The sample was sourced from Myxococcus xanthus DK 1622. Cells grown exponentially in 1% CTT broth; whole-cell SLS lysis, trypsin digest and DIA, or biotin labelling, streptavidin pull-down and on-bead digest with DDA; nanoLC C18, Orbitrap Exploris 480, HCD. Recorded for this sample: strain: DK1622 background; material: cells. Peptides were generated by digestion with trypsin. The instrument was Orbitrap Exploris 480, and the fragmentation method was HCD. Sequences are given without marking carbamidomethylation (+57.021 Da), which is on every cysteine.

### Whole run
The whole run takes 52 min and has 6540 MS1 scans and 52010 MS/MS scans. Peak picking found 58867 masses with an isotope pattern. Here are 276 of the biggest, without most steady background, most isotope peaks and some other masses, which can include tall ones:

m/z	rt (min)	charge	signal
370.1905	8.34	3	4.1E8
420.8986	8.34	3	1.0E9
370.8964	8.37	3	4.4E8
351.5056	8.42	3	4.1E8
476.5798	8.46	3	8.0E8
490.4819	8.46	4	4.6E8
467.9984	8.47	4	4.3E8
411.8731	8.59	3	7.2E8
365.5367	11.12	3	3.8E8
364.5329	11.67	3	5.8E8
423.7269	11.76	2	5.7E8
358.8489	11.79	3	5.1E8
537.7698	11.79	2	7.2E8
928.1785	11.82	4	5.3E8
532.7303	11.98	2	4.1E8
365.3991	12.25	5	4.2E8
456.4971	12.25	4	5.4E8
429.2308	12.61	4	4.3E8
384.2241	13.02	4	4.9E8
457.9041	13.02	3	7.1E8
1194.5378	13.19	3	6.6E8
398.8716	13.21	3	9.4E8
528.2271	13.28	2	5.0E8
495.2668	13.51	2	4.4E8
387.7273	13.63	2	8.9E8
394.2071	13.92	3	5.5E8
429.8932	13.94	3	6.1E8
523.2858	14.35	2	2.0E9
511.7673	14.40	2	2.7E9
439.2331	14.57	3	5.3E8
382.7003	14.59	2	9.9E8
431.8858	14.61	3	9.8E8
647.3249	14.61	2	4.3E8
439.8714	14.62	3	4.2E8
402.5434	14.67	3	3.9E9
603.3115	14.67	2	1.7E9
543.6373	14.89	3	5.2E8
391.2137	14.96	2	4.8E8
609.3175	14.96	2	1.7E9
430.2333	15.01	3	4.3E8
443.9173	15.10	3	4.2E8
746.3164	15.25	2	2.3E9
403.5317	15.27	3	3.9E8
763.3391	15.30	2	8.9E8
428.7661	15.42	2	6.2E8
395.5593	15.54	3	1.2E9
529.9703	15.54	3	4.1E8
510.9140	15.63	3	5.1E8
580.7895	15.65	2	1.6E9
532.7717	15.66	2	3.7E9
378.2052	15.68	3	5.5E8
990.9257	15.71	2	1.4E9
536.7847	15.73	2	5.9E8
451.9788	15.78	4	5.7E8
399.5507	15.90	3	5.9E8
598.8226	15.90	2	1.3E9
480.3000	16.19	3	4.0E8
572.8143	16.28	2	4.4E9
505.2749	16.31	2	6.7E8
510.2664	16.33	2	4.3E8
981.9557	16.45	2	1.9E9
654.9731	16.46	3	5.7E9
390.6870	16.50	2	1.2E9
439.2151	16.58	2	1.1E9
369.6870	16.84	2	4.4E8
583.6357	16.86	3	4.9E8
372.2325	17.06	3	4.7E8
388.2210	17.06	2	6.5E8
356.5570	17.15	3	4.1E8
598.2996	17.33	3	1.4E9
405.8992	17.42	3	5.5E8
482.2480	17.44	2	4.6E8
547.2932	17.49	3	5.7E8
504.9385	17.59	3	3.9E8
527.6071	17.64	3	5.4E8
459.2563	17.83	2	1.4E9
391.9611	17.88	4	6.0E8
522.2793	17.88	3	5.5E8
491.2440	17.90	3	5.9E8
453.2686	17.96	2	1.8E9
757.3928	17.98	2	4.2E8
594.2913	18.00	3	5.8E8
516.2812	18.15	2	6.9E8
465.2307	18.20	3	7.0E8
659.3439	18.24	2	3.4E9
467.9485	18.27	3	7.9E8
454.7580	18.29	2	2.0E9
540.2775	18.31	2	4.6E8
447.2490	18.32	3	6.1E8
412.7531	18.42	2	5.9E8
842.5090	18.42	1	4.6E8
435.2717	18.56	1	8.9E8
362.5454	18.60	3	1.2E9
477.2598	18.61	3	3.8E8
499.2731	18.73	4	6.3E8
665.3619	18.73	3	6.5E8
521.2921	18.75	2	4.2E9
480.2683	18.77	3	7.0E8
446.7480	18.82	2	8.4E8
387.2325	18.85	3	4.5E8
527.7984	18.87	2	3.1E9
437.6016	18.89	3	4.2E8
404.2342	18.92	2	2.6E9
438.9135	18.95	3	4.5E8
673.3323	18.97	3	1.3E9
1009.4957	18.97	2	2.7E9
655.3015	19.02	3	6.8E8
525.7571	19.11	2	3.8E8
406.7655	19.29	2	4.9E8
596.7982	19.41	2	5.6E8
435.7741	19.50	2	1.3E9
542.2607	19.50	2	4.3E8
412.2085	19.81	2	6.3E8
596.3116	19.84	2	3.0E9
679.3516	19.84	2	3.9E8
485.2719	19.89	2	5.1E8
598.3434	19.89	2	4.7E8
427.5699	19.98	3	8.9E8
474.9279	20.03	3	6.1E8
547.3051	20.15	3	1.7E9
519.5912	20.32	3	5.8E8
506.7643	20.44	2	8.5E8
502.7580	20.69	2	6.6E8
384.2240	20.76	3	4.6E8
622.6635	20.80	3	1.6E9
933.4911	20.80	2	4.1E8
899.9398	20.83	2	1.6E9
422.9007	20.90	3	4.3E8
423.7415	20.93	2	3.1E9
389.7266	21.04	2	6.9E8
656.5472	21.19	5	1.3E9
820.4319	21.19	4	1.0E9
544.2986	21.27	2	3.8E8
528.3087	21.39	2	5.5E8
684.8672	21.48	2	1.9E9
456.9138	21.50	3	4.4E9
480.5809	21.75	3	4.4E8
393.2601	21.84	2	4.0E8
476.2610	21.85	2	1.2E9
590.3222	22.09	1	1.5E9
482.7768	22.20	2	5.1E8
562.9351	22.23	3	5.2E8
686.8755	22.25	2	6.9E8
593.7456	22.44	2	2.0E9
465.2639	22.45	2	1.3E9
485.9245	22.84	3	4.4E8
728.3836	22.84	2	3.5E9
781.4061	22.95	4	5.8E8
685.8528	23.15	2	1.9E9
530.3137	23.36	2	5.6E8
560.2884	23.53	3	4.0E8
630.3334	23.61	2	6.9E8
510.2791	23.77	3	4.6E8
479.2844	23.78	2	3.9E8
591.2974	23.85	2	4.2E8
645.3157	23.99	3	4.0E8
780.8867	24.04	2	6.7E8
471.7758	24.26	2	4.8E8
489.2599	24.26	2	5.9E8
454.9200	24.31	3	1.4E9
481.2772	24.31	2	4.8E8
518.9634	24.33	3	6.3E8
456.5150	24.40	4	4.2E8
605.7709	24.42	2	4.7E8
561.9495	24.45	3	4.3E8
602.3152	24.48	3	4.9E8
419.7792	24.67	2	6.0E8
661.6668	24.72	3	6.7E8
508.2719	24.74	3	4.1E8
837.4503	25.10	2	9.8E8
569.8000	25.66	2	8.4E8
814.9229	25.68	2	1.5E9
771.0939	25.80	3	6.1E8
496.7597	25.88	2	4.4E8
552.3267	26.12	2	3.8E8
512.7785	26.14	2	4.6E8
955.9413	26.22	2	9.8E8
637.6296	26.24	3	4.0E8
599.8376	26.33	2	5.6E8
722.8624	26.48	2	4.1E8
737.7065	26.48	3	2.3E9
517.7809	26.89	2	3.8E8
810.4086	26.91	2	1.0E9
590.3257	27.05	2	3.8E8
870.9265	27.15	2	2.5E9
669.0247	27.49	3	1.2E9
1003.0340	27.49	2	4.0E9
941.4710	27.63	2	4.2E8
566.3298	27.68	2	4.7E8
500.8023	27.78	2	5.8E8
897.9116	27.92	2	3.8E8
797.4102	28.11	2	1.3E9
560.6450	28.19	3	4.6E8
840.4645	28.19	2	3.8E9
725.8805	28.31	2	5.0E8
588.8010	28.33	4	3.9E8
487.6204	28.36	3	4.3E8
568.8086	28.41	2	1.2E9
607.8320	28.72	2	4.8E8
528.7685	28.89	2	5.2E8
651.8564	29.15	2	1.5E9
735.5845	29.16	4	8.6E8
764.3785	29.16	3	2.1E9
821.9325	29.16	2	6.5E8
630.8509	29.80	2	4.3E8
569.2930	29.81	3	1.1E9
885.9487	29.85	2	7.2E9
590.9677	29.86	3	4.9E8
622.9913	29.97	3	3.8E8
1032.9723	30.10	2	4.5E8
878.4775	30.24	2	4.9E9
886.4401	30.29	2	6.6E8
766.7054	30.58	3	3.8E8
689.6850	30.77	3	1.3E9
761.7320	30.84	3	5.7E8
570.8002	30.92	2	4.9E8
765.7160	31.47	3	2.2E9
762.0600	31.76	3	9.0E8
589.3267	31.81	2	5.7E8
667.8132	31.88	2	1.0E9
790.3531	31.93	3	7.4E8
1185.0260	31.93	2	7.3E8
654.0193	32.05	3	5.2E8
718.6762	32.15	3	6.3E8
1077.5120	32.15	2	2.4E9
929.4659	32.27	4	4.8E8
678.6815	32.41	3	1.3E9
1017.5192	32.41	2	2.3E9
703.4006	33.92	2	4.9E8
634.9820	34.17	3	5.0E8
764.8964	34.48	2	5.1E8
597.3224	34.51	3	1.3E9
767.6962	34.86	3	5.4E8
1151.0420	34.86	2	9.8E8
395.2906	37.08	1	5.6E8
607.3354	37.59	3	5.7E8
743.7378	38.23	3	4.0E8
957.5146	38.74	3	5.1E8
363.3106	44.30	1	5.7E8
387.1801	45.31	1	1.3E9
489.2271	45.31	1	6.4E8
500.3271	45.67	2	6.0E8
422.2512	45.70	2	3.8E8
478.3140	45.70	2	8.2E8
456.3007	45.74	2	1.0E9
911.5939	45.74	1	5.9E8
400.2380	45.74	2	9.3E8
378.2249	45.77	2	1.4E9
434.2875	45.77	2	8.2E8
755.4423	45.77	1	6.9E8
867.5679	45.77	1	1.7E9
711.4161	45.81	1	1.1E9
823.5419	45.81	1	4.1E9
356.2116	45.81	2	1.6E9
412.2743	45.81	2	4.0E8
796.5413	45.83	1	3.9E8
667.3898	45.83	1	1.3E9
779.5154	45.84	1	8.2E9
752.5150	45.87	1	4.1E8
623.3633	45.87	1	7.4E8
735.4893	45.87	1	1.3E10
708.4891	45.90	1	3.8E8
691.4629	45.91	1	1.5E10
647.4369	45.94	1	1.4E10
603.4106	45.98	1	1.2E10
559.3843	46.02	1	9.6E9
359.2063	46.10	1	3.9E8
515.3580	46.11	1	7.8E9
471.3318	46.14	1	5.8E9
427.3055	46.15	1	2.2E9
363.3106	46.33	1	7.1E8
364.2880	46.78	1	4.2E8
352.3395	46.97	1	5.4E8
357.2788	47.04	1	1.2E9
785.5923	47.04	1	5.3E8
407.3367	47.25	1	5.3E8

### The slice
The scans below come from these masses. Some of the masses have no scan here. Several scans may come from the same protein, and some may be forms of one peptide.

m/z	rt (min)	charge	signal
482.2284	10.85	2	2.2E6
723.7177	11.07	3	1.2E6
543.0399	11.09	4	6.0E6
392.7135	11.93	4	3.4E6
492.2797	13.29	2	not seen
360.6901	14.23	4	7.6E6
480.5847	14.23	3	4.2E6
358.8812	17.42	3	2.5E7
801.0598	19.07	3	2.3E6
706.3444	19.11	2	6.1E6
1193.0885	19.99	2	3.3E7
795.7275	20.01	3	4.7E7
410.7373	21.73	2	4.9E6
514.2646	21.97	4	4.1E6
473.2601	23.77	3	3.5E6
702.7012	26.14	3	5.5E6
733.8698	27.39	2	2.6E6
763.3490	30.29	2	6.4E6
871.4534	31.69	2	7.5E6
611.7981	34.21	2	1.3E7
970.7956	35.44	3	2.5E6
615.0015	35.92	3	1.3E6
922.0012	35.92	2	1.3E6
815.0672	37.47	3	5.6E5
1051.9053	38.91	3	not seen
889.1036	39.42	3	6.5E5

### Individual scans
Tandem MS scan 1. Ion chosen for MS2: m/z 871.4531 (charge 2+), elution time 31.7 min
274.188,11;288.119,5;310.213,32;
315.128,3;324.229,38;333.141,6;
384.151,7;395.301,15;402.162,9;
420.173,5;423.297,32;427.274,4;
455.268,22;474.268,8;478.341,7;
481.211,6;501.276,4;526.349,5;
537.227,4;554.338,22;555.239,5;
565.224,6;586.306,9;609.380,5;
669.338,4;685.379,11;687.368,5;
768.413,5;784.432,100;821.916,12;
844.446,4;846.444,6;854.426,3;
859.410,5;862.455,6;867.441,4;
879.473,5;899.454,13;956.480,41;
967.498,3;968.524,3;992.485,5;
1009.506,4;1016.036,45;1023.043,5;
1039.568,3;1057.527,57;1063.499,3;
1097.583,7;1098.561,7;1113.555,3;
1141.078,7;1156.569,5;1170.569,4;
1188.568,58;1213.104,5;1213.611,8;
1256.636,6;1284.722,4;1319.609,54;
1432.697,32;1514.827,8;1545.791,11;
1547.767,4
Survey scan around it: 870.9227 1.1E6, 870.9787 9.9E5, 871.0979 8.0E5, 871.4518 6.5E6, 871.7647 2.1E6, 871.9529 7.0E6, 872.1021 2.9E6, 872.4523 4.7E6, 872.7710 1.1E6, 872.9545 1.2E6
Fragment annotation: y7 (784.432) | y11 (1188.568) | y10 (1057.527) | y12 (1319.609) | y9 (956.480) | int PIL (324.229) | b4 (423.297) | b3 (310.213) | y13 (1432.697) | b5 (554.338) | int PILM (455.268) | a4 (395.301) | y8 (899.454) | y15++ (821.916) | b6 (685.379) | y14 (1545.791) | y2 (274.188) | int PILMM (586.306) | y4 (474.268) | int GDPN (384.151) | precursor-H2O++ (862.455) | b7-H2O (768.413)
Best hit: VPILMMTGDPNVAEVR [99%]

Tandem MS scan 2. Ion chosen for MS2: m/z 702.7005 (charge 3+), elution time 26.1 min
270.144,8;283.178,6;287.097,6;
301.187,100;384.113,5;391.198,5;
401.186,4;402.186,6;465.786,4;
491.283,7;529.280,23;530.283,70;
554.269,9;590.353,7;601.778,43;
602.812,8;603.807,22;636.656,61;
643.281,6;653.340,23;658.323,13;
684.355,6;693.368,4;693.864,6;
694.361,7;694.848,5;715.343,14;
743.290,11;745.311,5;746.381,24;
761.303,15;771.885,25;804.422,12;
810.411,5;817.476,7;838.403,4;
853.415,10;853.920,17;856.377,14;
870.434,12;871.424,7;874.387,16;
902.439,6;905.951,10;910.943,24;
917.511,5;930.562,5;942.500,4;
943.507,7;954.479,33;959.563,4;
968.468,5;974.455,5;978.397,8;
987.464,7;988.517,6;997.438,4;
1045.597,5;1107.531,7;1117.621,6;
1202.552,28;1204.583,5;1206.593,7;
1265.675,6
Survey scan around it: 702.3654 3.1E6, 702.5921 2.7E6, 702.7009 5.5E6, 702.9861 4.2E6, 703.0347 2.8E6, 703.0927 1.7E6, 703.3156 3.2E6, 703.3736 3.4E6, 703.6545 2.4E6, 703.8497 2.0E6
Fragment annotation: y18+++ (636.656) | y18++ (954.479) | y16++ (870.434) | y17++ (905.951) | y7 (817.476) | y4 (491.283) | y5 (590.353) | y11 (1265.675) | y8 (930.562) | y9 (1045.597) | y8++ (465.786)
Best hit: VVPAGCSGLGYDLNLVKESK [90%]
Probable co-eluting peptide: GGGDDYLNLPMTKDEYYR, charge 3, m/z 702.98; its peaks: b4 (287.097) | y5 (745.311) | y7 (974.455) | y9 (1202.552)

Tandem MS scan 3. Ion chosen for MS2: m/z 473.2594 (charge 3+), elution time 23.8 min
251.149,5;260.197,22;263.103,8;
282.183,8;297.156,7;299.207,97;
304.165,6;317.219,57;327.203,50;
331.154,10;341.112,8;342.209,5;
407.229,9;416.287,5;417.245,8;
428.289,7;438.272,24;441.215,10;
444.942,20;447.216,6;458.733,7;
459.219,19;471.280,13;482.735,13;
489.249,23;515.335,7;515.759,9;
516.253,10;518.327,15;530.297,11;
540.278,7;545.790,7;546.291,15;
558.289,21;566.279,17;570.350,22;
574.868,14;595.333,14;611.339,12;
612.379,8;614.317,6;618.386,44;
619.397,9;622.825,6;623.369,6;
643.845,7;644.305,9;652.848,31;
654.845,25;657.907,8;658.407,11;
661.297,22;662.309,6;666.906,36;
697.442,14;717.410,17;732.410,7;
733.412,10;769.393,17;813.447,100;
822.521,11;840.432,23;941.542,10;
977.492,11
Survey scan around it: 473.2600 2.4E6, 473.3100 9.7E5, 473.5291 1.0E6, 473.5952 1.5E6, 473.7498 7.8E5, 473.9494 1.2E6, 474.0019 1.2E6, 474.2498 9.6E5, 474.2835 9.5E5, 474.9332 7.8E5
Fragment annotation: y7 (813.447) | int TKP (327.203) | y11++ (652.848) | b4-H2O (459.219) | y4 (546.291) | y10++ (595.333) | y8++ (471.280) | y8 (941.542) | y7++ (407.229) | y3 (417.245) | y11-H2O++ (643.845) | y2 (304.165)
Best hit: LDFTKPAVELER [99%]

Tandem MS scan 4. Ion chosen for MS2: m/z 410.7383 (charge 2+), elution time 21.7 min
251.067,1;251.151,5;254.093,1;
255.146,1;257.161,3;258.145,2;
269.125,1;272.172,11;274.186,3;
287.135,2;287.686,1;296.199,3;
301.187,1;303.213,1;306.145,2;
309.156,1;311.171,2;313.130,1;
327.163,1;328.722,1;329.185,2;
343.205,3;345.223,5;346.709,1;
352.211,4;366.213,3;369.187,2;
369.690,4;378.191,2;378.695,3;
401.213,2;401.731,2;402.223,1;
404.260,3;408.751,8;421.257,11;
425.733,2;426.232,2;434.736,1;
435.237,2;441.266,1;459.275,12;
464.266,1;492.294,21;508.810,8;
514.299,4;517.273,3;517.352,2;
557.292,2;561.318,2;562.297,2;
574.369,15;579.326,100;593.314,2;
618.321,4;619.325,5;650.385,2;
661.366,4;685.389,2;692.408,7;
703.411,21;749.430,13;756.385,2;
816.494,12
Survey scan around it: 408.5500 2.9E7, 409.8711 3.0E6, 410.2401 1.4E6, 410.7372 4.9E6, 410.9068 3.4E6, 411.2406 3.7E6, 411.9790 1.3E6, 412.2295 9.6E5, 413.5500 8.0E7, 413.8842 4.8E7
Fragment annotation: y5 (579.326) | y4 (492.294) | y7 (749.430) | y3 (421.257) | y6 (692.408) | y2-NH3 (257.161) | y7-H2O++ (366.213) | y2 (274.186) | precursor-H2O++ (401.731) | b4 (329.185) | y5-H2O (561.318) | y5-NH3 (562.297) | b4-H2O (311.171) | int GIS (258.145) | int SAF (306.145) | y6++ (346.709) | precursor-NH3++ (402.223) | a4 (301.187)
Best hit: AGISAFVR [99%]
Probable co-eluting peptide: DVVTLEGITKR, charge 3, m/z 410.91; its peaks: y2 (303.213) | y3 (404.260) | y5 (574.369) | y6 (703.411) | y7 (816.494)

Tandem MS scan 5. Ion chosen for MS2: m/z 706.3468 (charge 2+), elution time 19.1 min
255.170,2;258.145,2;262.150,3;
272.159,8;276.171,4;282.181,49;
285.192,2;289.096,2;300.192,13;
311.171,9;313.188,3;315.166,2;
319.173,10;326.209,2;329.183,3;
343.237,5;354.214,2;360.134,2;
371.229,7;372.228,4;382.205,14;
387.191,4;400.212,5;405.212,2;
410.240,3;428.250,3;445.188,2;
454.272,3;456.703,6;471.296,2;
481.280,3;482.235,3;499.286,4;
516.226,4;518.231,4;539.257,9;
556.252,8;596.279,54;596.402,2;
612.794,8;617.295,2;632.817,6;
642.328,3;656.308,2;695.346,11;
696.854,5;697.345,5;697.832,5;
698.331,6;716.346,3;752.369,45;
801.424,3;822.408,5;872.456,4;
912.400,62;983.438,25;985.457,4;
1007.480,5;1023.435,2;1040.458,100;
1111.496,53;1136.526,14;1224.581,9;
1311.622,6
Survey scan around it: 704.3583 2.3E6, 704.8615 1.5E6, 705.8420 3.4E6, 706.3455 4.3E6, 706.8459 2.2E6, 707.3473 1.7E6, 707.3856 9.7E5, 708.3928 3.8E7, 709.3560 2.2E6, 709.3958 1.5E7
Fragment annotation: nothing assigned
Best hit: unknown

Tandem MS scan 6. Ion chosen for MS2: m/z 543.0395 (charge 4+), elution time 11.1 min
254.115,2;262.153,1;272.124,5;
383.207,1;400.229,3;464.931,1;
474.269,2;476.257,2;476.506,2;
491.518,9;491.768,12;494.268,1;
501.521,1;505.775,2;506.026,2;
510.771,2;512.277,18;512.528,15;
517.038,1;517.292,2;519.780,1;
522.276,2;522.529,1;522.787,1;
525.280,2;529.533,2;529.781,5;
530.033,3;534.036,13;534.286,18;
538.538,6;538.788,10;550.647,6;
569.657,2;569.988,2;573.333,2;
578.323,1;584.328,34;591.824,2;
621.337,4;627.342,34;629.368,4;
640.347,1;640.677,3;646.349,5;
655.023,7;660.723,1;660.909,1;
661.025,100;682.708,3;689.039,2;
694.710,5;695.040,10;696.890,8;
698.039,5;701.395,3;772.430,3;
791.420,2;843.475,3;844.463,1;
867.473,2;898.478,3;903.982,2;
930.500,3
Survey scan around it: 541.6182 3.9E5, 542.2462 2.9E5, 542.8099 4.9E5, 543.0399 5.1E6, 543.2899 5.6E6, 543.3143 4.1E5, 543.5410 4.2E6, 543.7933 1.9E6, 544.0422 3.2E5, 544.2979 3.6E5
Fragment annotation: y19+++ (661.025) | y18+++ (627.342) | y17+++ (584.328) | y20+++ isotope (695.040) | precursor-NH3++++ (538.788) | y14++ (696.890) | y16+++ (550.647) | precursor-H2O++++ (538.538) | y20+++ (694.710) | b3-H2O (272.124) | y3 (400.229) | y9 (898.478) | y12++ (591.824) | y17-NH3++ (867.473) | b9++ (494.268) | y14+++ (464.931) | y3-NH3 (383.207)
Best hit: STTETTRPLGARPATGTAPQR [90%]

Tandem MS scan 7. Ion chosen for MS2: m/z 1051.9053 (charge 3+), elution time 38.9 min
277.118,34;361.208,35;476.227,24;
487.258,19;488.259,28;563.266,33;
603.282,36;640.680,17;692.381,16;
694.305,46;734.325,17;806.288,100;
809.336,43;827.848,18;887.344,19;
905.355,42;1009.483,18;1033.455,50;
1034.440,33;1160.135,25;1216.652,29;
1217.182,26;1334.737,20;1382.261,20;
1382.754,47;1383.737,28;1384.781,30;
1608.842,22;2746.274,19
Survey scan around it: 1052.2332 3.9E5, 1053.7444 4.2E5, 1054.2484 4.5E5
Fragment annotation: b26++ (1382.754) | b2 (277.118) | y13 (1383.737) | y22++ (1160.135) | y15 (1608.842) | y26++ (1382.261) | b4 (487.258) | y13++ (692.381)
Best hit: EFLPAYLSGELKPVPQPSEGMVLAPIIEK isolated at M+1 [80%]

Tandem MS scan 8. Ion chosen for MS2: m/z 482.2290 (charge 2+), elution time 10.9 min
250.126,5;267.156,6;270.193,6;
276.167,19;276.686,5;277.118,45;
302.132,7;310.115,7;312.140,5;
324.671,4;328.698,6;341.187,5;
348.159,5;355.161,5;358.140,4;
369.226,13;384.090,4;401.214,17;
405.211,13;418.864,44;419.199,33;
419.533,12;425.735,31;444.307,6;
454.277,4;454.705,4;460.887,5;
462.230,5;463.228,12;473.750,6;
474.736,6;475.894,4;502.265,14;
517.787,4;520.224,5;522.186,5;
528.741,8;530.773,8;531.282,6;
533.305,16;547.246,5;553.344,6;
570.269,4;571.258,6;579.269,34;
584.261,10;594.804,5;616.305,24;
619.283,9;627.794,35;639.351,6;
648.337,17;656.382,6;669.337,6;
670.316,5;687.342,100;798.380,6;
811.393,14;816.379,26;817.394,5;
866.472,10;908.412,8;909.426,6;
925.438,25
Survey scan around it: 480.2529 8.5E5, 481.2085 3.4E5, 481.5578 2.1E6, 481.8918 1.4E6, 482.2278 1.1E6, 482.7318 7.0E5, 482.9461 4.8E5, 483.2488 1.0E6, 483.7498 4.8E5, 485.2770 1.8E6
Fragment annotation: y6 (687.342) | b2 (277.118) | y7 (816.379) | y5 (616.305) | y3 (401.214) | y4 (502.265) | y7-H2O (798.380) | y6-H2O (669.337) | y6-NH3 (670.316) | b3 (348.159)
Best hit: FEANTPER [99%]
Probable co-eluting peptide: TSPTMNYDKETR, charge 3, m/z 481.56; its peaks: y2 (276.167) | y3 (405.211) | y4 (533.305) | y6 (811.393) | y7 (925.438)

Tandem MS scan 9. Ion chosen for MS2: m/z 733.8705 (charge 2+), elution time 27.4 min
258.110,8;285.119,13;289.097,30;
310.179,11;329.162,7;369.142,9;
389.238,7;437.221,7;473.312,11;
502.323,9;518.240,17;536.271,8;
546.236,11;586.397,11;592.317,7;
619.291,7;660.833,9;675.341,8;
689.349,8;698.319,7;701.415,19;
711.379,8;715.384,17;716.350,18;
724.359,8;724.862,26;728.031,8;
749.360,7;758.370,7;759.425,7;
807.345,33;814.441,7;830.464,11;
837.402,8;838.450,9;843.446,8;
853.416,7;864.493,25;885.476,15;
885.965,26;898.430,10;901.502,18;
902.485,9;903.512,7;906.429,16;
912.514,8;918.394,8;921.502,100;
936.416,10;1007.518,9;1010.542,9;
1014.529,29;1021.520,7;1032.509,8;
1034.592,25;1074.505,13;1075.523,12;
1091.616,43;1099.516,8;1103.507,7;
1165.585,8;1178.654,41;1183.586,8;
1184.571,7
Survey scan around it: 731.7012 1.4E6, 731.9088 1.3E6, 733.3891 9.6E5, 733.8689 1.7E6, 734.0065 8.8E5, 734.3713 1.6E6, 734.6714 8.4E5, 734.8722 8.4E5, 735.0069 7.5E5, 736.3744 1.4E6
Fragment annotation: y8 (921.502) | y10 (1091.616) | y11 (1178.654) | b3 (289.097) | precursor-H2O++ (724.862) | y9 (1034.592) | y7 (864.493) | y6 (701.415) | a6 (518.240) | b6 (546.236) | y4 (473.312) | y5 (586.397) | y12-H2O++ (660.833) | y13-H2O++ (689.349) | y8-H2O (903.512)
Best hit: AGCSGLGYDLNLVK [99%]

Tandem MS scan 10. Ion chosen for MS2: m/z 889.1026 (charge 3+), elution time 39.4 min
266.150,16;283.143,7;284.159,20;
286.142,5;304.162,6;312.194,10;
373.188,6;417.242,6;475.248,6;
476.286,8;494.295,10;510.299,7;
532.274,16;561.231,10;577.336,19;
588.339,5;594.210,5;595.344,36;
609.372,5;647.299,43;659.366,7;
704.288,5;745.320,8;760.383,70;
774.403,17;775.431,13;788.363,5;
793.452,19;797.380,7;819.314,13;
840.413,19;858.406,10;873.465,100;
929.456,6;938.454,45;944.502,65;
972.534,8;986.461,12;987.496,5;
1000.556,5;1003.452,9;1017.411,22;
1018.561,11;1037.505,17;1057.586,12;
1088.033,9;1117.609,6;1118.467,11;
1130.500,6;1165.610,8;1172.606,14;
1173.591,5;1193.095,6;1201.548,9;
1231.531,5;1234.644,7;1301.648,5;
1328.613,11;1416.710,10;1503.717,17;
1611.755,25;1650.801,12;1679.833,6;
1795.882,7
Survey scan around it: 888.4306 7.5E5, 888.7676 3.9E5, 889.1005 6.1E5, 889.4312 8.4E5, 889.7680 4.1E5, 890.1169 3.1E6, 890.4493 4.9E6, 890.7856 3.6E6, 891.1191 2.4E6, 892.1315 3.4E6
Fragment annotation: y8 (873.465) | y15++ (840.413) | y7 (774.403) | b9 (986.461) | b8 (858.406) | int PGQYD (561.231) | y9 (972.534) | b7 (745.320) | y6 (659.366) | int QPG (283.143) | y11 (1234.644) | y15 (1679.833) | y4 (475.248) | int QML (373.188) | b3 (286.142) | y5 (588.339)
Best hit: ADVAEQMLQPGQYDFVVDAIDNVK [90%]

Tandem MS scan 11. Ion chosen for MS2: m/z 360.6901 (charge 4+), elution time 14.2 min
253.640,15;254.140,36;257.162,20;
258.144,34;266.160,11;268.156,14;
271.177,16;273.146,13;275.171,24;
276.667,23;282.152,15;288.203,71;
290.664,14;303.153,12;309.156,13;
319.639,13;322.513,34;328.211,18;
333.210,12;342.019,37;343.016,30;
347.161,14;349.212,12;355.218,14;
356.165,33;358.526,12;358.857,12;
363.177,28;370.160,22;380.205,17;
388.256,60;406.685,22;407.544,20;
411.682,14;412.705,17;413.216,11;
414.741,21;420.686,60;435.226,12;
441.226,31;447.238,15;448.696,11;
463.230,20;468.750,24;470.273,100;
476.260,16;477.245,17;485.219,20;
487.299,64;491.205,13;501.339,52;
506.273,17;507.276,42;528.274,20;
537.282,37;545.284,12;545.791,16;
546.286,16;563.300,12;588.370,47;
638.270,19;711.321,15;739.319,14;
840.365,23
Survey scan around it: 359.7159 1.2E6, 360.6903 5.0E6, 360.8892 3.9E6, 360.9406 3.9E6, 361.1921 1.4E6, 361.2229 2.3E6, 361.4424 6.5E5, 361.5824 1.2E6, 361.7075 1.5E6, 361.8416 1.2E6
Fragment annotation: y4-NH3 (470.273) | y2 (288.203) | y4 (487.299) | b7++ (420.686) | y9-NH3++ (537.282) | b6++ (356.165) | y8-NH3++ (468.750) | b7 (840.365) | y9++ (545.791) | y2-NH3 (271.177) | b6 (711.321) | b7-H2O++ (411.682) | b6-H2O++ (347.161) | y10+++ (413.216)
Best hit: TTFHSHEIQALR [99%]
Probable co-eluting peptide: KHNLSLLQK, charge 3, m/z 360.89; its peaks: b2 (266.160) | y2 (275.171) | b3 (380.205) | y3 (388.256) | y4 (501.339) | y5 (588.370)

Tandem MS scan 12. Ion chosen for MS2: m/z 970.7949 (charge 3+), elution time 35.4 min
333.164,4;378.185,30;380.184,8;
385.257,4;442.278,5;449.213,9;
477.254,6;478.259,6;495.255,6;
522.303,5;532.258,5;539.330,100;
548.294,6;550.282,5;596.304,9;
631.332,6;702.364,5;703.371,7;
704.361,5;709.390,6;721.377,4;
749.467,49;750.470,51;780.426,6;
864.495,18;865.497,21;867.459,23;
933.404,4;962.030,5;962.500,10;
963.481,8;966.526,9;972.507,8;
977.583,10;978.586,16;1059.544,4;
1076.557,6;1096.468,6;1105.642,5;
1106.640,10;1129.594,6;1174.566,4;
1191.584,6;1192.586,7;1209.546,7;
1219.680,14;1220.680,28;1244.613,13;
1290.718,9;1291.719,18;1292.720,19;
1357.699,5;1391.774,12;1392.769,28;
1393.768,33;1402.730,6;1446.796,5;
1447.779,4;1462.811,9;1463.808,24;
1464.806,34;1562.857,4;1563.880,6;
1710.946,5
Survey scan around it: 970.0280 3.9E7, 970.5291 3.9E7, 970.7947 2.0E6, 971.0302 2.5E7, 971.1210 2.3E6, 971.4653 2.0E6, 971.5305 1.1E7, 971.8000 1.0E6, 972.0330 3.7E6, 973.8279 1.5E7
Fragment annotation: y9 (867.459) | y12 (1244.613) | y10 (966.526) | y6 (596.304) | b11 (1209.546) | y8 (780.426) | y5 (495.255) | y7 (709.390) | y11 (1129.594) | b10 (1096.468) | y13 (1357.699) | b9 (933.404)
Best hit: IASDPM[Oxidation]SSQYLGGTEIDYVSAITGSGFK [90%]
Probable co-eluting peptide: VMFVATANQLDPIPGPLR, charge 2, m/z 970.03; its peaks: b3 (378.185) | y3 (385.257) | y4 (442.278) | b4 (477.254) | y5 (539.330) | b5 (548.294) | y7 (749.467) | y8 (864.495) | y9 (977.583) | y10 (1105.642) | y11 (1219.680) | y12 (1290.718) | y13 (1391.774) | y14 (1462.811)

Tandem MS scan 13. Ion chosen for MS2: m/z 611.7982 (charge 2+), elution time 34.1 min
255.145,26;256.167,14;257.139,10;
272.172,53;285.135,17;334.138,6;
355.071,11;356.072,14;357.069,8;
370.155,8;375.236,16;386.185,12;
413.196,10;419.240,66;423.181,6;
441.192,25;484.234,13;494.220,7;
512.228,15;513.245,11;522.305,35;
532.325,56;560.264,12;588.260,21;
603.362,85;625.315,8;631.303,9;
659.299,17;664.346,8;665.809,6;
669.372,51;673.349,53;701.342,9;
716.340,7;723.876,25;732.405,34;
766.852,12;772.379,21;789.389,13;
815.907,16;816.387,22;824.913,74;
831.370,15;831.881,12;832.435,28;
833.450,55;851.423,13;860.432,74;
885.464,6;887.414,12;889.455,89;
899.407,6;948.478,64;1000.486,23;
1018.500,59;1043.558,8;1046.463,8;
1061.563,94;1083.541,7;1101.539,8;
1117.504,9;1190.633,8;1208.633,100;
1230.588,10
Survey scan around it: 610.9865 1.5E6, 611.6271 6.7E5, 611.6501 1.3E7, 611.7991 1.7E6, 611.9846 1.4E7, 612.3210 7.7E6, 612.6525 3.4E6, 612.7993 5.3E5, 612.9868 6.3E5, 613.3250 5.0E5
Fragment annotation: y7 (889.455) | y8 (1018.500) | y5 (669.372) | y4 (522.305) | y6 (832.435) | y8-H2O (1000.486) | y3 (375.236) | b3 (334.138)
Best hit: GFEGYFFSIR [99%]

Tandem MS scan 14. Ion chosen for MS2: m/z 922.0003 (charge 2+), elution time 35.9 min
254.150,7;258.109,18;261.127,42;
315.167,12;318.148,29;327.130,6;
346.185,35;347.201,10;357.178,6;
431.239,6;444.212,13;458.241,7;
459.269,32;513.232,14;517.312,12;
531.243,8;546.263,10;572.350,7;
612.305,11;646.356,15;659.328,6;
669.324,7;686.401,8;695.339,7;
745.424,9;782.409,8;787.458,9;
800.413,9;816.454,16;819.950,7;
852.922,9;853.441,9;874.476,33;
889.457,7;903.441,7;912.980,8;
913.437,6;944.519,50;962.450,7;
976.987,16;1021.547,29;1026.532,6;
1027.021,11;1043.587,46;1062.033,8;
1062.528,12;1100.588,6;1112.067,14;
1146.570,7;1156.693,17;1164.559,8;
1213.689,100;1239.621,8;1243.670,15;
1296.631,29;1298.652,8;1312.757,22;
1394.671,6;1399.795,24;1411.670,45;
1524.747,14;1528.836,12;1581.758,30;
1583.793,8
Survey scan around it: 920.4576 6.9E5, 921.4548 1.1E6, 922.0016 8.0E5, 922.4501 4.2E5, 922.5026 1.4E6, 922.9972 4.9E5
Fragment annotation: y12 (1213.689) | y9 (944.519) | y10 (1043.587) | y14 (1399.795) | y13 (1312.757) | int QE (258.109) | y8 (816.454) | y6 (646.356) | b5-H2O (513.232) | b4 (444.212) | b3 (315.167) | y15 (1528.836) | y5 (517.312) | b6-H2O (612.305) | y3 (347.201) | y7 (745.424) | b8 (800.413) | b8-H2O (782.409) | b5 (531.243) | b7-H2O (669.324) | y16-H2O++ (819.950) | int VQE (357.178)
Best hit: SVQESVGLVQAVEGLATR [99%]

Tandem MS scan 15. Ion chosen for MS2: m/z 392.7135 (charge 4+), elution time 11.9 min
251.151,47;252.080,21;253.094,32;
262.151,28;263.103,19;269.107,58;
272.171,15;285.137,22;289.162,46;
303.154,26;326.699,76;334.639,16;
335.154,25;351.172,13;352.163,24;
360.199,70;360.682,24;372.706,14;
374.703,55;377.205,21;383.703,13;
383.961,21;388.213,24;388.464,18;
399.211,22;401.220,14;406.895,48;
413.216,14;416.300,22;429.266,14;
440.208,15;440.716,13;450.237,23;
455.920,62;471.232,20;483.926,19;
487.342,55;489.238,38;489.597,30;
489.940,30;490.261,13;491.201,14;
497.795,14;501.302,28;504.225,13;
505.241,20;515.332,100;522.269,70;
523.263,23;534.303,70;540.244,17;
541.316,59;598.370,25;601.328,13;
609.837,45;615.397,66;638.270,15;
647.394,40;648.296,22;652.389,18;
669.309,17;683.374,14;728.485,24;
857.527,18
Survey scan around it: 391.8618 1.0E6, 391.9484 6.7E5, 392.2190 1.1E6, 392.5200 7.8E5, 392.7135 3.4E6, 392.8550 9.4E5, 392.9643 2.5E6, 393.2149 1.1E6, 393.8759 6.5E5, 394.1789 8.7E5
Relative to scan 11, the neutral mass is about 128.09 Da heavier. Moved by the same mass, divided by the ion's charge: that scan's y2 to 416.300 (y3 here), y4 to 615.397 (y5 here), y9++ to 609.837 (y10++ here), y10+++ to 455.920 (y11+++ here).
Fragment annotation: y5 (615.397) | y11+++ (455.920) | y9++ (541.316) | y4 (487.342) | y10+++ (406.895) | y10++ (609.837) | y12+++ (489.597) | y5-NH3 (598.370) | precursor-H2O++++ (388.213) | y6 (728.485) | y3 (416.300) | y7 (857.527) | precursor-NH3++++ (388.464) | y8++ (497.795) | int HSHE (491.201) | y11++ (683.374) | y7++ (429.266) | y10-NH3++ (601.328)
Best hit: TTFHSHEIQALRK [99%]

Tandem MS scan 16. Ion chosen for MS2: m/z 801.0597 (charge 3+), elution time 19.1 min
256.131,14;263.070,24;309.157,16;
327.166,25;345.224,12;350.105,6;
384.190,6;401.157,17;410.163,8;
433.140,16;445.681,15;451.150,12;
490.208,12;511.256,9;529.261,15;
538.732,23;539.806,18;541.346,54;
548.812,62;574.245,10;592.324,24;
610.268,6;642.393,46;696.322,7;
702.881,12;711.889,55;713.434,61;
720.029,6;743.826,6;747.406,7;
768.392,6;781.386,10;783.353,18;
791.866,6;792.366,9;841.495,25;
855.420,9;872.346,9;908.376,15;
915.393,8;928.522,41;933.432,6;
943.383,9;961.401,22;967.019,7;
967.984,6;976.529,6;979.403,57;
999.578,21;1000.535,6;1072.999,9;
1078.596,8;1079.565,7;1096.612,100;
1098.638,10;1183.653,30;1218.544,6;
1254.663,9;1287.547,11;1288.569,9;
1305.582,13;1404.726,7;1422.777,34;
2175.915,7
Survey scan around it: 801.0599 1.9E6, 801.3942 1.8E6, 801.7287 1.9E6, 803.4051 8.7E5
Fragment annotation: y11 (1096.612) | y11++ (548.812) | y7 (713.434) | b10 (979.403) | y15++ (711.889) | y5 (541.346) | y6 (642.393) | y9 (928.522) | y15 (1422.777) | y12 (1183.653) | int SAAP (327.166) | y8 (841.495) | y12++ (592.324) | b2 (263.070) | b10-H2O (961.401) | y10 (999.578) | y11-H2O++ (539.806) | b4-H2O (433.140) | int PTTSAA (529.261) | b9 (908.376) | int ASP (256.131) | b14 (1305.582) | y15-H2O++ (702.881) | y3 (345.224) | b4 (451.150) | b14-H2O (1287.547) | y13 (1254.663) | y11-H2O (1078.596) | y16++ (747.406) | y11-NH3 (1079.565) | y21-H2O++ (967.019) | b3 (350.105) | b13 (1218.544) | int PASQ (384.190)
Best hit: M[Oxidation]DSTPTTSAAPAASPASQATPVAVR [99%]

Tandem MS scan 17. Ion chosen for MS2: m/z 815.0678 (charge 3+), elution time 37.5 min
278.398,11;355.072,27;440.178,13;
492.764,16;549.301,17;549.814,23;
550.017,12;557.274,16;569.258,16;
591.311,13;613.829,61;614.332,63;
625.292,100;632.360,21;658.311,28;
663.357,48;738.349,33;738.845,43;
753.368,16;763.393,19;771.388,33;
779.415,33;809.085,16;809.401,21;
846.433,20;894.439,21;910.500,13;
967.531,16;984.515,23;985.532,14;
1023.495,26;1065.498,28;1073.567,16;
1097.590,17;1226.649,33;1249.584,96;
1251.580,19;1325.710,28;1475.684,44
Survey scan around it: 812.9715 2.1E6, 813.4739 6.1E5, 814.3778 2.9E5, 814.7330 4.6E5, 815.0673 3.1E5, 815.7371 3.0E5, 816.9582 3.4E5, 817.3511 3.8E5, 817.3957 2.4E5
Fragment annotation: y10++ (625.292) | y10 (1249.584) | y5-H2O (614.332) | y12 (1475.684) | y12++ isotope (738.845) | y12++ (738.349) | y6 (779.415) | b8 (771.388) | b7 (658.311) | y8 (1023.495) | y5 (632.360) | y7 (894.439) | b8-H2O (753.368) | b6-H2O (569.258)
Best hit: AITGDEALPVPEPEEDFGTWLR isolated at M+1 [90%]

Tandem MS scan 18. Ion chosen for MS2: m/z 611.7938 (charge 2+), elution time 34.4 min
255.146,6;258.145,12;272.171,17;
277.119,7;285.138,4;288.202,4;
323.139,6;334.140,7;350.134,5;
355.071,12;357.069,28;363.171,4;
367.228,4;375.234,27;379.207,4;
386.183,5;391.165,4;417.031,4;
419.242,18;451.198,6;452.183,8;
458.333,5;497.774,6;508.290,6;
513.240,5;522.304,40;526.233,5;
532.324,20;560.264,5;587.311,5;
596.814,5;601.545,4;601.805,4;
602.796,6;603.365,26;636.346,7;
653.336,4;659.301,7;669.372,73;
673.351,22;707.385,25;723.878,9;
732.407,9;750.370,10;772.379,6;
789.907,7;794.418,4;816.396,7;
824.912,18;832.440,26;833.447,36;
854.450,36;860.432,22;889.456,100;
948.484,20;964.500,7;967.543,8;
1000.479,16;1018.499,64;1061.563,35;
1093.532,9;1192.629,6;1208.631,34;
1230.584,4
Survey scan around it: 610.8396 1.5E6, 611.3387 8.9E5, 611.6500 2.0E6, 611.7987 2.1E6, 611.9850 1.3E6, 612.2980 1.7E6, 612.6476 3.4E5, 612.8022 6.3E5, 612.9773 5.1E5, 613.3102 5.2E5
The same precursor as scan 13 and at about the same time. The peaks in common include that scan's b3, y3, y4, y5, y6, y7 and y8.
Fragment annotation: y7 (889.456) | y5 (669.372) | y8 (1018.499) | y4 (522.304) | y3 (375.234) | y6 (832.440) | y8-H2O (1000.479) | b3 (334.140) | precursor-H2O++ (602.796) | int EGY (350.134) | y2 (288.202) | b4 (391.165)
Best hit: GFEGYFFSIR [90%]

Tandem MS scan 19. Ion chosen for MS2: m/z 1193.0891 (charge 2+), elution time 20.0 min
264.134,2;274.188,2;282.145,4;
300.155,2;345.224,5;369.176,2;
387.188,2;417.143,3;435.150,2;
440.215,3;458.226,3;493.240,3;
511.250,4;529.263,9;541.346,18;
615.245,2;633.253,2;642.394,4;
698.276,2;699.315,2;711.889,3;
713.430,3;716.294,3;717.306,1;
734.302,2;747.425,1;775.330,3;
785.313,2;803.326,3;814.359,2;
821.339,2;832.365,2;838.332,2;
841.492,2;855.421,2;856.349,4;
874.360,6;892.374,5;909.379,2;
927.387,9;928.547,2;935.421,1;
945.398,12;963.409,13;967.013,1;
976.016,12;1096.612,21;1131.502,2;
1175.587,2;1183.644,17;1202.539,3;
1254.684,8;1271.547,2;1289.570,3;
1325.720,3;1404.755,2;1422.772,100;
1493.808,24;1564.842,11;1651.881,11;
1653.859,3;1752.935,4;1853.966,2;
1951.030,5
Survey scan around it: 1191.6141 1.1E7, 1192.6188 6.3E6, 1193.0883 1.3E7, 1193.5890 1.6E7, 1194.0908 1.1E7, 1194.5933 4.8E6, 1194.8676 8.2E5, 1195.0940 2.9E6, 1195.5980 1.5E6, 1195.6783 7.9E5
Relative to scan 16, the neutral mass is about 15.99 Da lighter. Shared peaks include scan 16's y6, y7, y8, y11, y12, y13, y15 and y15++. Shifted by that mass: that scan's b9 to 892.374, b10 to 963.409, b13 to 1202.539, b14 to 1289.570.
Fragment annotation: y15 (1422.772) | y16 (1493.808) | y11 (1096.612) | y5 (541.346) | y12 (1183.644) | b10 (963.409) | b10-H2O (945.398) | y21++ (976.016) | y18 (1651.881) | y17 (1564.842) | int PTTSAA (529.263) | y13 (1254.684) | b9-H2O (874.360) | y21 (1951.030) | b9 (892.374) | y3 (345.224) | y6 (642.394) | y19 (1752.935) | int TPT-H2O (282.145) | b4-H2O (417.143) | int PTTSA (458.226) | b7-H2O (716.294) | y7 (713.430) | b14 (1289.570) | y14 (1325.720) | y15++ (711.889) | b8-H2O (803.326) | b13 (1202.539) | y2 (274.188) | b6-H2O (615.245) | int STPT (387.188) | b6 (633.253) | b14-H2O (1271.547) | b8 (821.339) | int TPT (300.155) | y8 (841.492) | y15-H2O (1404.755) | y20 (1853.966) | b12 (1131.502) | b7 (734.302) | y21-H2O++ (967.013) | a10 (935.421)
Best hit: MDSTPTTSAAPAASPASQATPVAVR [99%]

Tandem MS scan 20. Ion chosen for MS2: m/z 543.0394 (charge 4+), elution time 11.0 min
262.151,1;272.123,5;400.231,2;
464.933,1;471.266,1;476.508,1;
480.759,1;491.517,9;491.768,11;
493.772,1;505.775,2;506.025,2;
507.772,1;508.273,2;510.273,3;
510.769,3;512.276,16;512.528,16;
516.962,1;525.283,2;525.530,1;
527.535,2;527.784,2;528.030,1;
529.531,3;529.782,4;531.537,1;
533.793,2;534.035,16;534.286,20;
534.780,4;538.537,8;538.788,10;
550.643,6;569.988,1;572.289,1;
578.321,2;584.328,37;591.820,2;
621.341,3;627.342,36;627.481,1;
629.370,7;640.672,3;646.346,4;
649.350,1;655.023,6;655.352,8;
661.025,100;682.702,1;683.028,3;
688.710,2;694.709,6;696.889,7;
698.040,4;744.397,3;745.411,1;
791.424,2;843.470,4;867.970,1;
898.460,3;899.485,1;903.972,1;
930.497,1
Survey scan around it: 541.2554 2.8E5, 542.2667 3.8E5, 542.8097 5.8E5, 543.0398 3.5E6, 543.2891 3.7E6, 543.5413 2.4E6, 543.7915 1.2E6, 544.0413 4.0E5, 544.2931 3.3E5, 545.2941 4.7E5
The same precursor as scan 6 and at about the same time. The peaks in common include that scan's y12++, y14++, y14+++, y16+++, y17+++, y18+++, y19+++ and y20+++.
Fragment annotation: y19+++ (661.025) | y17+++ (584.328) | y18+++ (627.342) | precursor-NH3++++ (538.788) | precursor-H2O++++ (538.537) | y14++ (696.889) | y16+++ (550.643) | y20+++ (694.709) | b3-H2O (272.123) | y12++ (591.820) | y3 (400.231) | y10++ (527.784) | y4 (471.266) | y14+++ (464.933) | y15+++ (516.962)
Best hit: STTETTRPLGARPATGTAPQR [99%]

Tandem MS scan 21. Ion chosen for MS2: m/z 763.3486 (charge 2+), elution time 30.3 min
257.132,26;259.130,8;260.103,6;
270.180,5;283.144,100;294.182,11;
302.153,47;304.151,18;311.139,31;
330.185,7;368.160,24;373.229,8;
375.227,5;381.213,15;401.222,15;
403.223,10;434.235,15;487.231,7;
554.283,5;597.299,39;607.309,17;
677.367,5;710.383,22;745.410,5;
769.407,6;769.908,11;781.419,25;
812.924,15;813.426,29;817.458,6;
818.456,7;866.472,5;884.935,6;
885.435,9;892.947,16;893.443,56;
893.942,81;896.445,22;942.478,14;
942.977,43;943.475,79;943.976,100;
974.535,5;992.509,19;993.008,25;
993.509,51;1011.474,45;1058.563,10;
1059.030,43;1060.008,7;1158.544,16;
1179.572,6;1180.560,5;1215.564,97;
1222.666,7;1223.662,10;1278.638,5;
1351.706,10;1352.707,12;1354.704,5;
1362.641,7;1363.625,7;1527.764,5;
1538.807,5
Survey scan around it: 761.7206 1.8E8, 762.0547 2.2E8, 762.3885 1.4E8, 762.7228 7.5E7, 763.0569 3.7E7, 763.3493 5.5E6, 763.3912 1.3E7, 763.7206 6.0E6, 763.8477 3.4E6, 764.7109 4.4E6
Fragment annotation: a2 (283.144) | y11 (1215.564) | y9 (1011.474) | y5 (597.299) | b2 (311.139) | y7 (781.419) | b3 (368.160) | y6 (710.383) | y8 (896.445) | y10 (1158.544) | y4 (434.235) | y12 (1362.641)
Best hit: YFGFDDAIYSTAR [99%]

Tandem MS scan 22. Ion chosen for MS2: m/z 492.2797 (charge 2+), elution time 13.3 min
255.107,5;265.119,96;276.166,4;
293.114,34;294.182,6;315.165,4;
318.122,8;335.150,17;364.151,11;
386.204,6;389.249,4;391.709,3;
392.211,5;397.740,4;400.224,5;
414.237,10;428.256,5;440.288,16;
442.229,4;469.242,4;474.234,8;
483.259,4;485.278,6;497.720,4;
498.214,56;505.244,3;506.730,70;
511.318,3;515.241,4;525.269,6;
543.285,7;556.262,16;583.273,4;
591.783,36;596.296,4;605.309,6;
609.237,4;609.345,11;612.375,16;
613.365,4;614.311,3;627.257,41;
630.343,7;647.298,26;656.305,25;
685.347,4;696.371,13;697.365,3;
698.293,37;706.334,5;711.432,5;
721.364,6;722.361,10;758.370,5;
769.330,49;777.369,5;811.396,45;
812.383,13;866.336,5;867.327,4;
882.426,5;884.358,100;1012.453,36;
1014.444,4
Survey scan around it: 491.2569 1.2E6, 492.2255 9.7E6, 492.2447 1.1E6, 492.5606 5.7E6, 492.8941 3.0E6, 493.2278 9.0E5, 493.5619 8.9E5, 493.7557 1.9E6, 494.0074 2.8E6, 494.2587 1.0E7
Fragment annotation: y6 (612.375) | y4 (440.288) | b8-NH3 (721.364) | y7 (711.432) | b3-H2O (255.107) | y8-H2O++ (397.740) | y5 (511.318)
Best hit: GNTVTAPPVK [90%]

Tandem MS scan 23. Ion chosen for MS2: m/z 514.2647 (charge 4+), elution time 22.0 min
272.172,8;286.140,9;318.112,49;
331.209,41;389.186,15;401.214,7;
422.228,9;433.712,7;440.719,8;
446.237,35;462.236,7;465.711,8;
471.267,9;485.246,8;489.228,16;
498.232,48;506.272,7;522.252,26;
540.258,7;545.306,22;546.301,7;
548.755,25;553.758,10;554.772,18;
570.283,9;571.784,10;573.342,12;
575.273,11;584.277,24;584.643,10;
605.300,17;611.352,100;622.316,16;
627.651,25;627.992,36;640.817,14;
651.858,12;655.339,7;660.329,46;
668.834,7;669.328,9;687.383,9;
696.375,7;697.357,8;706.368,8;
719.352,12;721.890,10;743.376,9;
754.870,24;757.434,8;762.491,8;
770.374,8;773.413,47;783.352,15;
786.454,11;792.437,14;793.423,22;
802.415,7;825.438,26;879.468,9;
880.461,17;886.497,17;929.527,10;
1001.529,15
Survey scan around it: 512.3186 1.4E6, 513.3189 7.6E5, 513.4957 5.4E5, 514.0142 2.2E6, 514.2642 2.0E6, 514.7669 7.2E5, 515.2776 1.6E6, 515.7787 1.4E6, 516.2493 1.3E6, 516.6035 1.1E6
Fragment annotation: y7 (773.413) | y6 (660.329) | y3 (331.209) | y4 (446.237) | y17+++ (627.651) | b14++ (754.870) | b11++ (584.277) | y5 (545.306) | y8 (886.497) | y9 (1001.529) | b12++ (640.817) | b11-H2O++ (575.273) | y16+++ (584.643) | b7-NH3 (770.374) | b13++ (697.357) | b6-NH3 (655.339)
Best hit: ATETLRDAGHDIIDVDGVR isolated at M+1 [99%]

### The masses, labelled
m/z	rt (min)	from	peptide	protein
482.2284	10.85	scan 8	FEANTPER	algC
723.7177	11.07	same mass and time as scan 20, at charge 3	STTETTRPLGARPATGTAPQR	Response regulator (Q1CZJ2)
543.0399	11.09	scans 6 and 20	STTETTRPLGARPATGTAPQR	Response regulator (Q1CZJ2)
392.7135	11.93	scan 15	TTFHSHEIQALRK	algC
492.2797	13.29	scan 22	GNTVTAPPVK	fmt
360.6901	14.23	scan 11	TTFHSHEIQALR	algC
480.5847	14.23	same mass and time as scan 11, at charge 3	TTFHSHEIQALR	algC
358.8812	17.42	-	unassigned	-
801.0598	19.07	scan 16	M[Oxidation]DSTPTTSAAPAASPASQATPVAVR	Iron-sulfur cluster assembly accessory protein (A0A7Y4MPT8)
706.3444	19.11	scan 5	unassigned	-
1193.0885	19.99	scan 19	MDSTPTTSAAPAASPASQATPVAVR	Iron-sulfur cluster assembly accessory protein (A0A7Y4MPT8)
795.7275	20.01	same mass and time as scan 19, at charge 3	MDSTPTTSAAPAASPASQATPVAVR	Iron-sulfur cluster assembly accessory protein (A0A7Y4MPT8)
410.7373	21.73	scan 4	AGISAFVR	Response regulator (Q1CZJ2)
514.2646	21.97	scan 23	ATETLRDAGHDIIDVDGVR isolated at M+1	algC
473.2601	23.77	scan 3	LDFTKPAVELER	fmt
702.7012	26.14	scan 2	VVPAGCSGLGYDLNLVKESK	Iron-sulfur cluster assembly accessory protein (A0A7Y4MPT8)
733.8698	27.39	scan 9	AGCSGLGYDLNLVK	Iron-sulfur cluster assembly accessory protein (A0A7Y4MPT8)
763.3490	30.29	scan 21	YFGFDDAIYSTAR	algC
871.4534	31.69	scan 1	VPILMMTGDPNVAEVR	Response regulator (Q1CZJ2)
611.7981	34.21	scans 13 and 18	GFEGYFFSIR	Iron-sulfur cluster assembly accessory protein (A0A7Y4MPT8)
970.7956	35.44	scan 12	IASDPM[Oxidation]SSQYLGGTEIDYVSAITGSGFK	Iron-sulfur cluster assembly accessory protein (A0A7Y4MPT8)
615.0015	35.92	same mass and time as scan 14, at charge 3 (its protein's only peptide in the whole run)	SVQESVGLVQAVEGLATR	Chemotaxis protein (A0A7Y4IL09) (rests on one peptide)
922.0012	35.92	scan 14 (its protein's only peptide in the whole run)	SVQESVGLVQAVEGLATR	Chemotaxis protein (A0A7Y4IL09) (rests on one peptide)
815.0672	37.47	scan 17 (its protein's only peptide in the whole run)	AITGDEALPVPEPEEDFGTWLR isolated at M+1	Serine/threonine protein kinase (Q1DFA6) (rests on one peptide)
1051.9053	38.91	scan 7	EFLPAYLSGELKPVPQPSEGMVLAPIIEK isolated at M+1 (uncertain)	fmt, if the peptide is right
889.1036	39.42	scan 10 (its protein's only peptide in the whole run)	ADVAEQMLQPGQYDFVVDAIDNVK	ThiF domain protein (Q1DAV9) (rests on one peptide)

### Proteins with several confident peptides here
- Scans 1, 4, 6 and 20: 3 peptides of Response regulator (MXAN_6046, Q1CZJ2). These scans cover residues 14-34, 109-124 and 130-137 of its 158 residues.
- Scans 2, 9, 12, 13, 16, 18 and 19: 5 peptides of Iron-sulfur cluster assembly accessory protein (HNV28_07690, A0A7Y4MPT8). These scans cover residues 1-25, 42-71 and 84-111 of its 129 residues.
- Scans 3 and 22: 2 peptides of Methionyl-tRNA formyltransferase (fmt, Q1DCG7). These scans cover residues 42-51 and 213-224 of its 312 residues. Scan 7 may belong here too.
- Scans 8, 11, 15, 21 and 23: 5 peptides of Phosphomannomutase/phosphoglucomutase (algC, Q1CYA1). These scans cover residues 116-128, 331-343, 387-405 and 428-435 of its 456 residues.